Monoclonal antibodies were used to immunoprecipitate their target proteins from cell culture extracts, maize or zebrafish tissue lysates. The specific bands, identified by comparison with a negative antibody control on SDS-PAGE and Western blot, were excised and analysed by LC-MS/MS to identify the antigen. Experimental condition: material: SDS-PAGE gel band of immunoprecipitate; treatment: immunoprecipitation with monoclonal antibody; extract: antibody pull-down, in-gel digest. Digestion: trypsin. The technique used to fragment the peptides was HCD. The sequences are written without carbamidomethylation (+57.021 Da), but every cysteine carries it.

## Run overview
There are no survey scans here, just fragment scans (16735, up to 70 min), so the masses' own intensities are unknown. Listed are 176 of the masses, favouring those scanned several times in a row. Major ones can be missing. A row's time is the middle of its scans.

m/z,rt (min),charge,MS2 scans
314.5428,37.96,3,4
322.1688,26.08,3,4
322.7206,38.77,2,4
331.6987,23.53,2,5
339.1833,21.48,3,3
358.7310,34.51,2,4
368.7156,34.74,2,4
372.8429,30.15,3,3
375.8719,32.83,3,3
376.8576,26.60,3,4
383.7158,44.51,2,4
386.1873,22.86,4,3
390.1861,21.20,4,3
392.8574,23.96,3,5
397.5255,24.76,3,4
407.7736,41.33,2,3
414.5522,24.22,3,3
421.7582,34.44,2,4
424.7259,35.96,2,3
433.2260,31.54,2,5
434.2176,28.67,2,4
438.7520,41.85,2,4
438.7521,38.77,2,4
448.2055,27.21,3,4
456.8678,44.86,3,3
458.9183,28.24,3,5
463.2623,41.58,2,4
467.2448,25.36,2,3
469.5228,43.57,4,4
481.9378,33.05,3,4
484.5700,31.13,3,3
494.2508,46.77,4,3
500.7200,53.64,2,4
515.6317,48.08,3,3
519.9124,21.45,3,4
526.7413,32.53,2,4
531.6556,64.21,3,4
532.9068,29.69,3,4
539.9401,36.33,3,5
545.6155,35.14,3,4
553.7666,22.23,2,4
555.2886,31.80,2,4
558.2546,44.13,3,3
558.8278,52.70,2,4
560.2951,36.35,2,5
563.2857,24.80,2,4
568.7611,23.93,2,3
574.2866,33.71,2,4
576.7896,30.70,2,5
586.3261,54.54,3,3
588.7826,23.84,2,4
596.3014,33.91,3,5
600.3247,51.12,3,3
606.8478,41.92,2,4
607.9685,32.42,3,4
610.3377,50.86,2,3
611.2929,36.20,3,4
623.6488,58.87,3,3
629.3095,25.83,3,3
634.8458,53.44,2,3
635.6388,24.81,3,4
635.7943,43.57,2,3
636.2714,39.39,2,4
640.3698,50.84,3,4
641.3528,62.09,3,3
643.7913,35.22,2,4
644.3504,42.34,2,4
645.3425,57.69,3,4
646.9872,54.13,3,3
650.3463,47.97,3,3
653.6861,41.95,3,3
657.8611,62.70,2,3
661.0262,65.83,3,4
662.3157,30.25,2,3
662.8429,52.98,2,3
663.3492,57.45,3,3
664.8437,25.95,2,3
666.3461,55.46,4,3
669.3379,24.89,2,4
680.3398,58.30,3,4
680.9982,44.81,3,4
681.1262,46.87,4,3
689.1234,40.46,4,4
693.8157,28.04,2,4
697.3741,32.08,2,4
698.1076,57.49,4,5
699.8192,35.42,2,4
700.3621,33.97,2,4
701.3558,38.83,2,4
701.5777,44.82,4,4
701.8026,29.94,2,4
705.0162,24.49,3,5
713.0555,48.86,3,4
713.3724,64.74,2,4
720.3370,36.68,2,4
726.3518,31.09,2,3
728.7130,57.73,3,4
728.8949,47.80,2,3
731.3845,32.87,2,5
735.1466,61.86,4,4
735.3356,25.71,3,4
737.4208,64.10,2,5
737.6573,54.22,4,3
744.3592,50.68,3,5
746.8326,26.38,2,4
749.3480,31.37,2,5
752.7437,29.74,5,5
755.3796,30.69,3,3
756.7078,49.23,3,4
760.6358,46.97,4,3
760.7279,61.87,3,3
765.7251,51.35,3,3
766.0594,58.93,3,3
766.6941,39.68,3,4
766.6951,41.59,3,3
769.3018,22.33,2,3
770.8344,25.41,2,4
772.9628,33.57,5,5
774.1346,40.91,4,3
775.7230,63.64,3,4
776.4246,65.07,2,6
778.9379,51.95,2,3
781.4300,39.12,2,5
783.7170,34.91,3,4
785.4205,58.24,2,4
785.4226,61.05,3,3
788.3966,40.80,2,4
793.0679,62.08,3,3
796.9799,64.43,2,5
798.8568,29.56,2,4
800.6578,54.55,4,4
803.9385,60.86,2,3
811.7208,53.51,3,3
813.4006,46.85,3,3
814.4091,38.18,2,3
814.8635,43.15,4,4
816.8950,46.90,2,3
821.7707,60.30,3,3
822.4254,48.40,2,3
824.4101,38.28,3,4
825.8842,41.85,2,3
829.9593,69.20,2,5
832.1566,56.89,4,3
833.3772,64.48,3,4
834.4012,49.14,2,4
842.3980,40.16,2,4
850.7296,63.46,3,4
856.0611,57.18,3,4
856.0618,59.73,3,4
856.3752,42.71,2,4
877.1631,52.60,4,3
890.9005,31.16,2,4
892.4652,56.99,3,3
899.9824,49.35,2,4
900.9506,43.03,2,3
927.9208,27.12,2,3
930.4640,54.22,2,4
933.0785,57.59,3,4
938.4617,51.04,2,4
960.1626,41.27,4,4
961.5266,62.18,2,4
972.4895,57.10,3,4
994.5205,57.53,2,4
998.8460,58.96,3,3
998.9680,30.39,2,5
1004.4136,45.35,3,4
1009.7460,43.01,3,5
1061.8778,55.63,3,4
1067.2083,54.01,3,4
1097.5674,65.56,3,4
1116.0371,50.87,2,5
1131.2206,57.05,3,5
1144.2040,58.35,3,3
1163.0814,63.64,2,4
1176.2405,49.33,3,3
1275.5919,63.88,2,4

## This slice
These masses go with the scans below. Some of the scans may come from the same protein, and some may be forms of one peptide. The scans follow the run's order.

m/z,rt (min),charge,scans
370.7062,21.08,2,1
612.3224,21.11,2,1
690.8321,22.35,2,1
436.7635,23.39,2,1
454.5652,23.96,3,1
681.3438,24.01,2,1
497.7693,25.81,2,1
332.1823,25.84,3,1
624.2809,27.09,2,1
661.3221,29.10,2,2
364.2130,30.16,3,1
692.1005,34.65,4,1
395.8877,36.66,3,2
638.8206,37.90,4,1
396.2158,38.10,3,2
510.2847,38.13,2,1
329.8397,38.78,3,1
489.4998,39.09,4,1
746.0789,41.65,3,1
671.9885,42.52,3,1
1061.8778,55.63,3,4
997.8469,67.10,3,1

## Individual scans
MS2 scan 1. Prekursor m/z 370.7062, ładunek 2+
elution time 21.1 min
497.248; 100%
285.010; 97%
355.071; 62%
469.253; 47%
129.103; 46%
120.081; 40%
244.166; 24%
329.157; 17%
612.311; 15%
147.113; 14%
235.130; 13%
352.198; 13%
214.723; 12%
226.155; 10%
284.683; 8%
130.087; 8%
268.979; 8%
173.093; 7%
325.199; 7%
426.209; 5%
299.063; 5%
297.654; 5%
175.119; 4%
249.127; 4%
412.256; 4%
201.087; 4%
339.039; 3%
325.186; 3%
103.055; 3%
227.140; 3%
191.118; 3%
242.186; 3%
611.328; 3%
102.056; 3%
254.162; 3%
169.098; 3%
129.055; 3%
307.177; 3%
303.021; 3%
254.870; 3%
Labelled peaks:
497.25  b5
469.25  a5
129.10  y1-H2O
244.17  y2
329.16  b3
147.11  y1
226.16  y2-H2O
284.68  y5^2
130.09  y1-NH3
325.20  internal RPA
426.21  b4
297.65  b6^2
249.13  b5^2
412.26  y4
227.14  y2-NH3
Call: GDRPAPK
Confidence: toss-up
Not ruled out: GDPRAPK [long shot]

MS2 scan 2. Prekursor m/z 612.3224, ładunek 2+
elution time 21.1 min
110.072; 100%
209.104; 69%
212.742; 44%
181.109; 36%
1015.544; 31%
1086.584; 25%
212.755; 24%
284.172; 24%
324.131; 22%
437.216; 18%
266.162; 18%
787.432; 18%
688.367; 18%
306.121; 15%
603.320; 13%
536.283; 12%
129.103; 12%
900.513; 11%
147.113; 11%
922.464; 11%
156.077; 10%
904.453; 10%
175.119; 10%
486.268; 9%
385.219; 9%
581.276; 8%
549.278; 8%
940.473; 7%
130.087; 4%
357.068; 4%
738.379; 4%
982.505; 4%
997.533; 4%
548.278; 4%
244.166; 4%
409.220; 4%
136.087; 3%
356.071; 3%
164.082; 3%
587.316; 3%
Labelled peaks:
110.07  imm(H)
209.10  b2
181.11  a2
1015.54  y9
1086.58  y10
284.17  y2
324.13  b3
437.22  b4
266.16  y2-H2O
787.43  y7
688.37  y6
306.12  b3-H2O
603.32  p-H2O^2
536.28  b5
129.10  y1-H2O
900.51  y8
147.11  y1
922.46  b9-H2O
486.27  y4
385.22  y3
940.47  b9
130.09  y1-NH3
738.38  b7
997.53  y9-H2O
409.22  a4
587.32  y5
Call: HADIVTTTTHK
Confidence: near certain
Not ruled out: nothing close
From: Serine hydroxymethyltransferase, mitochondrial (SHMT2, P34897, Homo sapiens)

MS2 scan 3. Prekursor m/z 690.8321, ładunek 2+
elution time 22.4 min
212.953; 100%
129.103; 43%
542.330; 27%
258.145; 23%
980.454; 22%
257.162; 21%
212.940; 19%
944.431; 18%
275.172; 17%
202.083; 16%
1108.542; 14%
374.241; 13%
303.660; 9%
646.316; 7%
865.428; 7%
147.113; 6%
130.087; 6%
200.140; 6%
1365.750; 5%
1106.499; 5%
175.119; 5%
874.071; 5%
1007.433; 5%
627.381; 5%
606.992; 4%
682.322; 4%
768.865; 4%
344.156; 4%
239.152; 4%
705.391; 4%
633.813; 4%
Labelled peaks:
129.10  y1-H2O
542.33  y5
258.15  y2-NH3
980.45  y8
257.16  y2-H2O
275.17  y2
202.08  b2
1108.54  y9
374.24  y3
865.43  y7
147.11  y1
130.09  y1-NH3
200.14  internal AK
1106.50  b10
1007.43  b9
682.32  p-NH3^2
705.39  y6
633.81  y11^2
Call: NSAKDCYPAVQK
Confidence: near certain
Not ruled out: nothing close
From: Importin subunit beta-1 (KPNB1, Q14974, Homo sapiens)

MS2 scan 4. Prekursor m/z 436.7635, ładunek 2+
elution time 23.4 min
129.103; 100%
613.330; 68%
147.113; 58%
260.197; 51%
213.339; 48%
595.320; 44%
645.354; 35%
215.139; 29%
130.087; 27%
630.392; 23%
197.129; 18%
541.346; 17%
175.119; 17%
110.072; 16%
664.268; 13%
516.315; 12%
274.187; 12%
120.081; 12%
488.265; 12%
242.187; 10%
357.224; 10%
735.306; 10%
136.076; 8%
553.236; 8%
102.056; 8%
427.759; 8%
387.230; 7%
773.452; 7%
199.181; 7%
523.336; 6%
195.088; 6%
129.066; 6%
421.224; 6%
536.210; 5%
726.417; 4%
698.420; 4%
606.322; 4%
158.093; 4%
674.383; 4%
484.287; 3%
Labelled peaks:
129.10  y1-H2O
613.33  b5
147.11  y1
260.20  y2
595.32  b5-H2O
215.14  a2
130.09  y1-NH3
630.39  y5
242.19  y2-H2O
102.06  a1
427.76  p-H2O^2
726.42  b6
698.42  a6
484.29  internal IVRD
Call: EIVRDIK
Confidence: long shot
Not ruled out: nothing close
From: Actin, cytoplasmic 2 (ACTG1, P63261, Homo sapiens) (or a close relative), if the peptide is right

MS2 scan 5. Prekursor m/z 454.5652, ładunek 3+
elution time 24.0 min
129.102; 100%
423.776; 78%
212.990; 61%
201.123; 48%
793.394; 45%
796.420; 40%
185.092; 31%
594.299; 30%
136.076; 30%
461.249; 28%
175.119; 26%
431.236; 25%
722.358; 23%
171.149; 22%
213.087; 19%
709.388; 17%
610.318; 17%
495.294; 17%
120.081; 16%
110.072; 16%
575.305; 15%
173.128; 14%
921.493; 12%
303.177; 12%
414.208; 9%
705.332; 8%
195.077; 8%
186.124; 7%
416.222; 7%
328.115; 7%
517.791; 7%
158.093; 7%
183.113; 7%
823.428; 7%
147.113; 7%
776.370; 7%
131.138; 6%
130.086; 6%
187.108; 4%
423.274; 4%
Labelled peaks:
793.39  y6
185.09  a2
594.30  y4
136.08  imm(Y)
461.25  y7^2
175.12  y1
431.24  y3
722.36  y5
213.09  b2
575.31  y9^2
921.49  y7
303.18  y2
414.21  y3-NH3
705.33  y5-NH3
195.08  b2-H2O
416.22  y10^3
328.12  b3
517.79  y8^2
158.09  y1-NH3
776.37  y6-NH3
Call: DPDIKAQYQQR
Confidence: near certain
Not ruled out: nothing close
From: Importin subunit beta-1 (KPNB1, Q14974, Homo sapiens)
Likely also present: LSVDYGKK, 2+, precursor 455.26. Ions: y1 147.11, b2 201.12, y4 495.29, y5 610.32, y6 709.39, y7 796.42

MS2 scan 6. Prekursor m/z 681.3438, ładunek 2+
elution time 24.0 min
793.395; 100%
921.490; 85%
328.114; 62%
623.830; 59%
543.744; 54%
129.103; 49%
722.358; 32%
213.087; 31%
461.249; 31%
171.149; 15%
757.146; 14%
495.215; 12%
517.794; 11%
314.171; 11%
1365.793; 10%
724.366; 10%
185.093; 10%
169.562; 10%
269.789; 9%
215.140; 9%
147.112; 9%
The same neutral mass as scan 5, in a different charge state and at about the same time. Shared peaks include that scan's b2, b3, y5, y6, y7, y7^2 and y8^2.
Labelled peaks:
793.40  y6
921.49  y7
328.11  b3
623.83  y10^2
722.36  y5
213.09  b2
461.25  y7^2
517.79  y8^2
185.09  a2
Call: DPDIKAQYQQR
Confidence: near certain
Not ruled out: nothing close
From: Importin subunit beta-1 (KPNB1, Q14974, Homo sapiens)

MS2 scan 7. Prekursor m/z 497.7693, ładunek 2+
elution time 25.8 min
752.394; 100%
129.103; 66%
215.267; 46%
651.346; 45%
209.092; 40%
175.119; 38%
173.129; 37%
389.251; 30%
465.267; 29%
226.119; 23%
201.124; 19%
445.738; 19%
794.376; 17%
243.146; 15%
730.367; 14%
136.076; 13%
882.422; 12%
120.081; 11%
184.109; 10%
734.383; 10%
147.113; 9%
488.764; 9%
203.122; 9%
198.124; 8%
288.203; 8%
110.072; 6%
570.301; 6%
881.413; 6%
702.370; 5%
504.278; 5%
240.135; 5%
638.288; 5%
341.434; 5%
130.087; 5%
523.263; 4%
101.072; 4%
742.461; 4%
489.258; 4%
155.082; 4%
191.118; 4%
Labelled peaks:
752.39  y6
651.35  y5
175.12  y1
389.25  y3
226.12  b2-NH3
243.15  b2
120.08  imm(F)
734.38  y6-H2O
488.76  p-H2O^2
288.20  y2
504.28  y4
489.26  p-NH3^2
Call: NKTFDTLR
Confidence: near certain
Not ruled out: nothing close
From: ER membrane protein complex subunit 5 (MMGT1, Q8N4V1, Homo sapiens)

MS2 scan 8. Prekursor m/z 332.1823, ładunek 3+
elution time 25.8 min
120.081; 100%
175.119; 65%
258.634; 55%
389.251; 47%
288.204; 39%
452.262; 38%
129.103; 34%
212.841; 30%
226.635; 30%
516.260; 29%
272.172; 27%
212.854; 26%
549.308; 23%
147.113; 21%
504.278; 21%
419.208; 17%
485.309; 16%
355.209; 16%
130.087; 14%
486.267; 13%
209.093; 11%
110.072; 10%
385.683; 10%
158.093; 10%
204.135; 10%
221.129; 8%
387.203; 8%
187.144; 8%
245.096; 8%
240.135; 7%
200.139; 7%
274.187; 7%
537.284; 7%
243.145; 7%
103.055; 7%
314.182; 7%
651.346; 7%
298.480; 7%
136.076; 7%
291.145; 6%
The same neutral mass as scan 7, in a different charge state and at about the same time. The peaks in common include scan 7's b2, y1, y2, y3, y4 and y5.
Labelled peaks:
120.08  imm(F)
175.12  y1
389.25  y3
288.20  y2
504.28  y4
486.27  y4-H2O
158.09  y1-NH3
243.15  b2
651.35  y5
Call: NKTFDTLR
Confidence: near certain
Not ruled out: nothing close
From: ER membrane protein complex subunit 5 (MMGT1, Q8N4V1, Homo sapiens)

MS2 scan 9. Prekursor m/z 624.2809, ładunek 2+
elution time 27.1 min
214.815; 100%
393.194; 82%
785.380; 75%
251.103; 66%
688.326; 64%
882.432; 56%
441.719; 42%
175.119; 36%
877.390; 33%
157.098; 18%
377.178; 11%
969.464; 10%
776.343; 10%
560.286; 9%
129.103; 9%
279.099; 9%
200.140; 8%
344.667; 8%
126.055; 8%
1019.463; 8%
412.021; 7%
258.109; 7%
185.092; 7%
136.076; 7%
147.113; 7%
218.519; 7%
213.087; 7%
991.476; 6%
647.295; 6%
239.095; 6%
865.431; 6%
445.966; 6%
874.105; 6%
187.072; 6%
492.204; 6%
Labelled peaks:
393.19  y7^2
785.38  y7
251.10  a2
688.33  y6
882.43  y8
441.72  y8^2
175.12  y1
157.10  internal SP-CO
377.18  y3
969.46  y9
279.10  b2
344.67  y6^2
185.09  internal SP
136.08  imm(Y)
492.20  y4
Call: DYSPPPVDSDR
Confidence: near certain
Not ruled out: nothing close
From: Sterol regulatory element-binding protein cleavage-activating protein (SCAP, Q12770, Homo sapiens)

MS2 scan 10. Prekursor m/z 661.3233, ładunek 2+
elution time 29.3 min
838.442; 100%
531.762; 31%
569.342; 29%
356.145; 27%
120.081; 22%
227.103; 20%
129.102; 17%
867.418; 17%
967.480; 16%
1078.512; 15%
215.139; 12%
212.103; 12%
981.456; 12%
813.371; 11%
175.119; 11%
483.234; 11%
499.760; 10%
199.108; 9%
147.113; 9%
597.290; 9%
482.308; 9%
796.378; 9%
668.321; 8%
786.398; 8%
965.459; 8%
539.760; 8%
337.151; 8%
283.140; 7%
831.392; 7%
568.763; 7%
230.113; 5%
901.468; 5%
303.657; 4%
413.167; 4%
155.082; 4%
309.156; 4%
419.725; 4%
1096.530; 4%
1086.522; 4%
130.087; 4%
Labelled peaks:
838.44  y8
569.34  y5
356.15  internal PEE
227.10  internal PE
967.48  y9
1078.51  y10-H2O
175.12  y1
199.11  internal PE-CO
597.29  y11^2
482.31  y4
539.76  y10-H2O^2
337.15  b4-H2O
413.17  internal GPEE
155.08  internal GP
419.73  y8^2
1096.53  y10
Call: AGPEEPGDSPPLR
Confidence: near certain
Not ruled out: nothing close
From: Sterol regulatory element-binding protein cleavage-activating protein (SCAP, Q12770, Homo sapiens)

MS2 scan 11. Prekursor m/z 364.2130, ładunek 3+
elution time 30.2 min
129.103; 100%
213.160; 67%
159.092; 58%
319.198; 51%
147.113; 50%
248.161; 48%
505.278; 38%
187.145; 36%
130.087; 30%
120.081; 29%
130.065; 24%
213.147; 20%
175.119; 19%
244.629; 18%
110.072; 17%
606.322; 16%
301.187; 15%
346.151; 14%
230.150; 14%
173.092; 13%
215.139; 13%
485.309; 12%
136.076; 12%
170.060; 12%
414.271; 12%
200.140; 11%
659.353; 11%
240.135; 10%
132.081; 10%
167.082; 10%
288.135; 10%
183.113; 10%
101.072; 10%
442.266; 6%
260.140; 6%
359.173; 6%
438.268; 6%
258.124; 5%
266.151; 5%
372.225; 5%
Labelled peaks:
129.10  y1-H2O
159.09  imm(W)
319.20  y3
147.11  y1
248.16  y2
505.28  y4
187.15  internal TL-CO
130.09  y1-NH3
244.63  y4-NH3^2
606.32  y5
301.19  b3
230.15  y2-H2O
173.09  internal AT
215.14  internal TL
485.31  b5
414.27  b4
200.14  b2
659.35  y6-H2O
288.14  internal TW
183.11  b2-NH3
260.14  internal TW-CO
359.17  internal ATW
258.12  internal WA
Call: AKTLATWATK
Confidence: near certain
Not ruled out: nothing close
From: Importin subunit beta-1 (KPNB1, Q14974, Homo sapiens)

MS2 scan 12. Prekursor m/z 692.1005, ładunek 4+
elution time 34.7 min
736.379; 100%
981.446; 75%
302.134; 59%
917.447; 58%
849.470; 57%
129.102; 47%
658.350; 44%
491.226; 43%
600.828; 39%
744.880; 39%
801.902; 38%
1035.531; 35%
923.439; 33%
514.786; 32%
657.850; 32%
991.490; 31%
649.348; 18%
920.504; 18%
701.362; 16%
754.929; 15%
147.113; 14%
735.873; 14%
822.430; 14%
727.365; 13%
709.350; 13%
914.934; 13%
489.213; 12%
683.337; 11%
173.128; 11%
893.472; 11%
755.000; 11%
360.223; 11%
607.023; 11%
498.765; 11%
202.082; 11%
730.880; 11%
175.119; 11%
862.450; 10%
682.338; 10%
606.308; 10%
Labelled peaks:
736.38  y7
849.47  y8
129.10  y1-H2O
658.35  b12^2 13C
600.83  b11^2
744.88  b14^2
801.90  b15^2
1035.53  y10
923.44  b17^2
514.79  b9^2
657.85  b12^2
649.35  y6
920.50  y9
701.36  b13^2
147.11  y1
735.87  b14-H2O^2
914.93  b17-NH3^2
202.08  internal NS
Call: GRVLFRPSDTANSSNQDALSSNTSLK
Confidence: very likely
Not ruled out: nothing close
From: ER membrane protein complex subunit 5 (MMGT1, Q8N4V1, Homo sapiens)

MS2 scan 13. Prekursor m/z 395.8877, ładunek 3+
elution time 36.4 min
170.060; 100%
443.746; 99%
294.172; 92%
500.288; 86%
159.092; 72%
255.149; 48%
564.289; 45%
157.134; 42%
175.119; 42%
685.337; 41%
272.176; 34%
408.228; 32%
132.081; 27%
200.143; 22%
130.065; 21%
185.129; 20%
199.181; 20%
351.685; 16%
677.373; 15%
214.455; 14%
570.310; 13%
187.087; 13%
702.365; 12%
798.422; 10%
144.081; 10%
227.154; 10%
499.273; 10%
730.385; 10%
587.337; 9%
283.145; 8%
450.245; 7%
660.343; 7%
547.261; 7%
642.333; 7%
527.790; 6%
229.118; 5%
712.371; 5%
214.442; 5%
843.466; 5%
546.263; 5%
Labelled peaks:
443.75  y8^2
294.17  y5^2
500.29  y9^2
159.09  imm(W)
157.13  internal LA-CO
175.12  y1
685.34  y6-NH3
272.18  a2
408.23  y7^2
185.13  internal LA
351.69  y6^2
570.31  y5-NH3
702.37  y6
798.42  y7-NH3
499.27  y4-NH3
587.34  y5
229.12  internal ID
Call: WLAIDANARR
Confidence: near certain
Not ruled out: nothing close
From: Importin subunit beta-1 (KPNB1, Q14974, Homo sapiens)

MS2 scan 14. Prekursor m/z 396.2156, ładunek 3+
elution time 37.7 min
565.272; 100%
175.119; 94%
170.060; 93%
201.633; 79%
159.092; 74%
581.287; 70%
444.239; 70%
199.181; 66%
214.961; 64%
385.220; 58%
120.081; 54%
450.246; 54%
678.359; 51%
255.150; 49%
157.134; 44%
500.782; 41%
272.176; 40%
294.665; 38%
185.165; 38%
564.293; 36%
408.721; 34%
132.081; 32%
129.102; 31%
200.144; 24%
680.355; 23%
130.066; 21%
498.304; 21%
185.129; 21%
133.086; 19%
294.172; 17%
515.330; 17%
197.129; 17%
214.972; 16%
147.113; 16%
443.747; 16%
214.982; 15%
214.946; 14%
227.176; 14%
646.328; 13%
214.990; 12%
Against scan 13, the neutral mass is about 0.98 Da heavier. Recurring here: scan 13's y1. Shifted by that mass, divided by the ion's charge: that scan's y5^2 to 294.67, y7^2 to 408.72, y8^2 to 444.24, y9^2 to 500.78.
Labelled peaks:
175.12  y1
201.63  y3^2
159.09  imm(W)
444.24  y8^2
500.78  y9^2
272.18  a2
294.67  y5^2
408.72  y7^2
Call: WLAIDAN[Deamidated]ARR
Confidence: very likely
Not ruled out: nothing close
From: Importin subunit beta-1 (KPNB1, Q14974, Homo sapiens)

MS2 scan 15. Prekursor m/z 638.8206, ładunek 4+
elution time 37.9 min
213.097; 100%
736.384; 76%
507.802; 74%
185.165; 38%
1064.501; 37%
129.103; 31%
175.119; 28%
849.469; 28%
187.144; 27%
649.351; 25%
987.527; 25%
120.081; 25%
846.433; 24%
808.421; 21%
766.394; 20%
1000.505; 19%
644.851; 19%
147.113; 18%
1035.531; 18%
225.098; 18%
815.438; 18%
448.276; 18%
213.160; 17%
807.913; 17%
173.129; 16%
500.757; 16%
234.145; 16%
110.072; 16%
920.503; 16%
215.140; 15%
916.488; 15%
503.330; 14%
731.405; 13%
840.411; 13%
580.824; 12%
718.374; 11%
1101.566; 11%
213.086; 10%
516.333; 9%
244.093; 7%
Compared with scan 12, this peptide measures about 213.12 Da lighter. Recurring here: that scan's y1, y6, y7, y8, y9 and y10.
Labelled peaks:
736.38  y7
185.17  a2
129.10  y1-H2O
849.47  y8
649.35  y6
987.53  b9
120.08  imm(F)
147.11  y1
1035.53  y10
815.44  b7
448.28  y4
213.16  b2
920.50  y9
916.49  b8
718.37  y7-H2O
1101.57  b10
516.33  b4
Call: VLFRPSDTANSSNQDALSSNTSLK
Confidence: near certain
Not ruled out: nothing close
From: ER membrane protein complex subunit 5 (MMGT1, Q8N4V1, Homo sapiens)

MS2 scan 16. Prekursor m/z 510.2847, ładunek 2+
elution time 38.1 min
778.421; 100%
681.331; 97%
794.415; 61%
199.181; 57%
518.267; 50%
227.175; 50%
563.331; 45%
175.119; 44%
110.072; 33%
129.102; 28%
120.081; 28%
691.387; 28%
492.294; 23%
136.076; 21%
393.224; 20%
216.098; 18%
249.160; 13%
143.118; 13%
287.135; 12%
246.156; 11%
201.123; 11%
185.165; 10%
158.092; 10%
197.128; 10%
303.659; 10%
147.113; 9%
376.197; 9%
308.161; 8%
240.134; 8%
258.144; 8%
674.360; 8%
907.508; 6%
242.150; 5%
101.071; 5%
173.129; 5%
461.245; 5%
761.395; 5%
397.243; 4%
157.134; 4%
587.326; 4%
Labelled peaks:
778.42  y7
563.33  y5
175.12  y1
120.08  imm(F)
691.39  y6
492.29  y4
393.22  y3
287.14  internal SQA
246.16  y2
158.09  y1-NH3
376.20  y3-NH3
240.13  internal GIS-H2O
258.14  internal GIS
674.36  y6-NH3
242.15  b3
101.07  a2
761.40  y7-NH3
Call: AGISQAVFAR
Confidence: near certain
Not ruled out: nothing close
From: DNA-binding protein SATB1 (SATB1, Q01826, Homo sapiens)

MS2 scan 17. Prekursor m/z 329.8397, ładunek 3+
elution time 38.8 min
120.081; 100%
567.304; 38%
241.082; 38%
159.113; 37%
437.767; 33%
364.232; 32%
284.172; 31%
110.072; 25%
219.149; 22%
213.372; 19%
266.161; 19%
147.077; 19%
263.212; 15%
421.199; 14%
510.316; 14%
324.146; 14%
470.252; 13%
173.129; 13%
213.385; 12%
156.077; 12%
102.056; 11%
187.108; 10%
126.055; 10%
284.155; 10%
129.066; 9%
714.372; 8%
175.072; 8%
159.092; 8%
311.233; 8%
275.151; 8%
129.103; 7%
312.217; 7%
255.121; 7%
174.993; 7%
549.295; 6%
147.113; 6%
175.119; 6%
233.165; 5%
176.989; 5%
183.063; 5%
Labelled peaks:
120.08  imm(F)
567.30  y4
159.11  internal SV-CO
284.17  y2
110.07  imm(H)
266.16  y2-H2O
147.08  a2
421.20  b7^2
324.15  internal WH
470.25  y3
187.11  internal SV
284.16  y4^2
714.37  y5
175.07  b2
159.09  imm(W)
129.10  y1-H2O
549.30  y4-H2O
147.11  y1
Call: SSVFPWHK
Confidence: near certain
Not ruled out: nothing close
From: Sterol regulatory element-binding protein cleavage-activating protein (SCAP, Q12770, Homo sapiens)

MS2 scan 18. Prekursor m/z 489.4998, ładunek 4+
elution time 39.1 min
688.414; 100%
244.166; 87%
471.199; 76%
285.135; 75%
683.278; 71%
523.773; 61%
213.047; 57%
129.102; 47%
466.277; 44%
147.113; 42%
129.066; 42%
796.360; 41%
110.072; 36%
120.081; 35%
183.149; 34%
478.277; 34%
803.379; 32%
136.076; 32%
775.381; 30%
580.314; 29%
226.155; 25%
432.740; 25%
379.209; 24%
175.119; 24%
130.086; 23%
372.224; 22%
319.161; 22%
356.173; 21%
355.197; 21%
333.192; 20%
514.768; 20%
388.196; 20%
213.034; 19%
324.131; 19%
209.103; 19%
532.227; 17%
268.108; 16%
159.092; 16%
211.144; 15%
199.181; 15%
Labelled peaks:
244.17  y2
471.20  b4
285.14  b2
683.28  b6
523.77  y9^2
129.10  y1-H2O
147.11  y1
796.36  b7
110.07  imm(H)
120.08  imm(F)
775.38  y6
580.31  y10^2
226.16  y2-H2O
379.21  internal IHQ
130.09  y1-NH3
356.17  b3
355.20  y3-H2O
514.77  y9-H2O^2
388.20  y6^2
324.13  internal HAD
209.10  internal HA
532.23  internal HQHE
Call: FHADPDIIGTIHQHEPK
Confidence: near certain
Not ruled out: nothing close
From: Sterol regulatory element-binding protein cleavage-activating protein (SCAP, Q12770, Homo sapiens)

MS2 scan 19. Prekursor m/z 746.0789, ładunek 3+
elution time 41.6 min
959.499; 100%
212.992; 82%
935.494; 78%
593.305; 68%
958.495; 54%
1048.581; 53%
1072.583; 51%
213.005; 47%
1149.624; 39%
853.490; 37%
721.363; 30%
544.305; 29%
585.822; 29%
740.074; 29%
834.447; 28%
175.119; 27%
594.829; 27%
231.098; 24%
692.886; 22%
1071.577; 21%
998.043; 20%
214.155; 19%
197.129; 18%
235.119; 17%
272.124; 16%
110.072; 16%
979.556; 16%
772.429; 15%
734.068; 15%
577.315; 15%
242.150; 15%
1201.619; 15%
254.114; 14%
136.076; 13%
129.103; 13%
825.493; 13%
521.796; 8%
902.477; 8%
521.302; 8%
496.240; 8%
Labelled peaks:
935.49  y8
593.31  y5
1048.58  y9
1149.62  y10
853.49  b8
721.36  y6
544.31  b10^2
585.82  b11-H2O^2
740.07  p-H2O^3
834.45  y7
175.12  y1
594.83  b11^2
692.89  b13-H2O^2
998.04  y18^2
214.16  a2
235.12  internal PH
272.12  internal PSS
110.07  imm(H)
242.15  b2
254.11  internal PSS-H2O
825.49  a8
Call: QLAVRPSTPHTITLQPSSFR
Confidence: very likely
Not ruled out: nothing close
From: Sterol regulatory element-binding protein cleavage-activating protein (SCAP, Q12770, Homo sapiens)

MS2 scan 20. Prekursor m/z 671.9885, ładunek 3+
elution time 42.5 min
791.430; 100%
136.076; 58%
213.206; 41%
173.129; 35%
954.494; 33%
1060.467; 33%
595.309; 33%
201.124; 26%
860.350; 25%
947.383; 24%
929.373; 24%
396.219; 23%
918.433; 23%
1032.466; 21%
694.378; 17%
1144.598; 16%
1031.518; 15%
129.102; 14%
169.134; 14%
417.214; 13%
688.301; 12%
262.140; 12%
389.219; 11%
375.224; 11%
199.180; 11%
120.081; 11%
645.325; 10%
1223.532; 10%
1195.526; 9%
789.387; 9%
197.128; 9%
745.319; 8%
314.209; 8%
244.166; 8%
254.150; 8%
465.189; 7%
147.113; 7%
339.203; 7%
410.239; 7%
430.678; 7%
Labelled peaks:
791.43  y7
136.08  imm(Y)
954.49  y8
1060.47  b11
595.31  y5
860.35  b9
947.38  b10
929.37  b10-H2O
396.22  y7^2
1032.47  a11
694.38  y6
129.10  y1-H2O
169.13  internal PV-CO
417.21  internal YPVG
688.30  b7
262.14  y2
375.22  y3
645.33  internal PVGYLD
1223.53  b12
197.13  internal PV
745.32  b8
254.15  internal PVG
465.19  b10-H2O^2
147.11  y1
430.68  b9^2
Call: SDRGSGQGDSLYPVGYLDK
Confidence: near certain
Not ruled out: nothing close
From: ER membrane protein complex subunit 4 (EMC4, Q5J8M3, Homo sapiens)
Likely also present: TVIIEQSWGSPK, 2+, precursor 672.86. Ions: b2 201.12, y2 244.17, b3 314.21, y7 789.39, y8 918.43, y9 1031.52, y10 1144.60

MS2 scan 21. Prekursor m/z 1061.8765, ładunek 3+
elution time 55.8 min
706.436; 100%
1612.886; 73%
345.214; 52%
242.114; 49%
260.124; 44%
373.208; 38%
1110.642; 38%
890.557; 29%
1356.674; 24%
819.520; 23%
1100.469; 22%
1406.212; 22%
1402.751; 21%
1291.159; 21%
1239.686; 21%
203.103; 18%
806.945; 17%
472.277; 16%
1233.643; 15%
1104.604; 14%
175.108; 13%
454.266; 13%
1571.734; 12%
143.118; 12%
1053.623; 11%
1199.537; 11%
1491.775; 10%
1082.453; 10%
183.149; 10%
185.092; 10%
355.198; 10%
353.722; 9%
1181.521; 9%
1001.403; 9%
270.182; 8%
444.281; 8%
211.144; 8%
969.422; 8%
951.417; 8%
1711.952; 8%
Labelled peaks:
706.44  y6
1612.89  y14
345.21  a4
242.11  b3-H2O
260.12  b3
373.21  b4
1110.64  y10
890.56  y8
819.52  y7
1406.21  y26^2
1402.75  y12
1291.16  y24^2
1239.69  y11
203.10  b2
806.95  y14^2
472.28  b5
1233.64  y23^2
175.11  a2
454.27  b5-H2O
1571.73  b16
1053.62  y9
183.15  internal PI-CO
185.09  b2-H2O
355.20  b4-H2O
353.72  y6^2
270.18  internal GIV
444.28  a5
211.14  internal PI
1711.95  y15
Call: TTGIVMDSGDGVTHTVPIYEGYALPHAILR
Confidence: near certain
Not ruled out: nothing close
From: Actin, cytoplasmic 2 (ACTG1, P63261, Homo sapiens) (or a close relative)

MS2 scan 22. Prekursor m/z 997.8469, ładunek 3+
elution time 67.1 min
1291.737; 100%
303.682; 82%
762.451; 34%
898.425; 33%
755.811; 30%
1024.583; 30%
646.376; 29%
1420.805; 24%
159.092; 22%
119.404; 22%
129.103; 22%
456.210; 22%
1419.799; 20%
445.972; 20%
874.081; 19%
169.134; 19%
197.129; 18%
Labelled peaks:
1291.74  y11
762.45  y6
898.43  b8
1024.58  y8
646.38  y11^2
1420.81  y13 13C
159.09  imm(W)
129.10  y1-H2O
456.21  internal PTEQ
1419.80  y13
197.13  y3^2
Call: KQGEPTEQPEWYVGAPVAYVQQIFVK
Confidence: toss-up
Not ruled out: nothing close
From: Sterol regulatory element-binding protein cleavage-activating protein (SCAP, Q12770, Homo sapiens), if the peptide is right

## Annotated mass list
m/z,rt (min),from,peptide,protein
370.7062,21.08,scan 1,GDRPAPK (uncertain),-
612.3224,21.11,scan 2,HADIVTTTTHK,SHMT2
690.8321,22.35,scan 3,NSAKDCYPAVQK,KPNB1
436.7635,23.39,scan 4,EIVRDIK (only a guess),"ACTG1 (or a close relative), if the peptide is right"
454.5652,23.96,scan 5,DPDIKAQYQQR,KPNB1
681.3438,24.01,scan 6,DPDIKAQYQQR,KPNB1
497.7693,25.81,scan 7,NKTFDTLR,MMGT1
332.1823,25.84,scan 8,NKTFDTLR,MMGT1
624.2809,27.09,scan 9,DYSPPPVDSDR,SCAP
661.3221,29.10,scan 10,AGPEEPGDSPPLR,SCAP
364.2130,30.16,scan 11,AKTLATWATK,KPNB1
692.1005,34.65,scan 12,GRVLFRPSDTANSSNQDALSSNTSLK,MMGT1
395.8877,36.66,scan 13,WLAIDANARR,KPNB1
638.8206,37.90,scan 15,VLFRPSDTANSSNQDALSSNTSLK,MMGT1
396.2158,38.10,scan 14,WLAIDAN[Deamidated]ARR,KPNB1
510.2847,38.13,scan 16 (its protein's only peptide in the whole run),AGISQAVFAR,SATB1 (rests on one peptide)
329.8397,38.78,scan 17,SSVFPWHK,SCAP
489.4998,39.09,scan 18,FHADPDIIGTIHQHEPK,SCAP
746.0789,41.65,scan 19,QLAVRPSTPHTITLQPSSFR,SCAP
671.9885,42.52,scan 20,SDRGSGQGDSLYPVGYLDK,EMC4
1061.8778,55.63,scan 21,TTGIVMDSGDGVTHTVPIYEGYALPHAILR,ACTG1 (or a close relative)
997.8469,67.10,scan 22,KQGEPTEQPEWYVGAPVAYVQQIFVK (uncertain),"SCAP, if the peptide is right"

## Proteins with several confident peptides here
- Scans 3, 5, 6, 11, 13 and 14: 4 peptides of Importin subunit beta-1 (KPNB1, Q14974, Homo sapiens). These scans cover residues 69-89, 538-549 and 858-867 of its 876 residues.
- Scans 7, 8, 12 and 15: 3 peptides of ER membrane protein complex subunit 5 (MMGT1, Q8N4V1, Homo sapiens). These scans cover residues 78-85 and 97-122 of its 131 residues.
- Scans 9, 10, 17, 18 and 19: 5 peptides of Sterol regulatory element-binding protein cleavage-activating protein (SCAP, Q12770, Homo sapiens). These scans cover residues 63-73, 100-107, 185-201, 477-496 and 843-855 of its 1279 residues. Scan 22 may belong here too.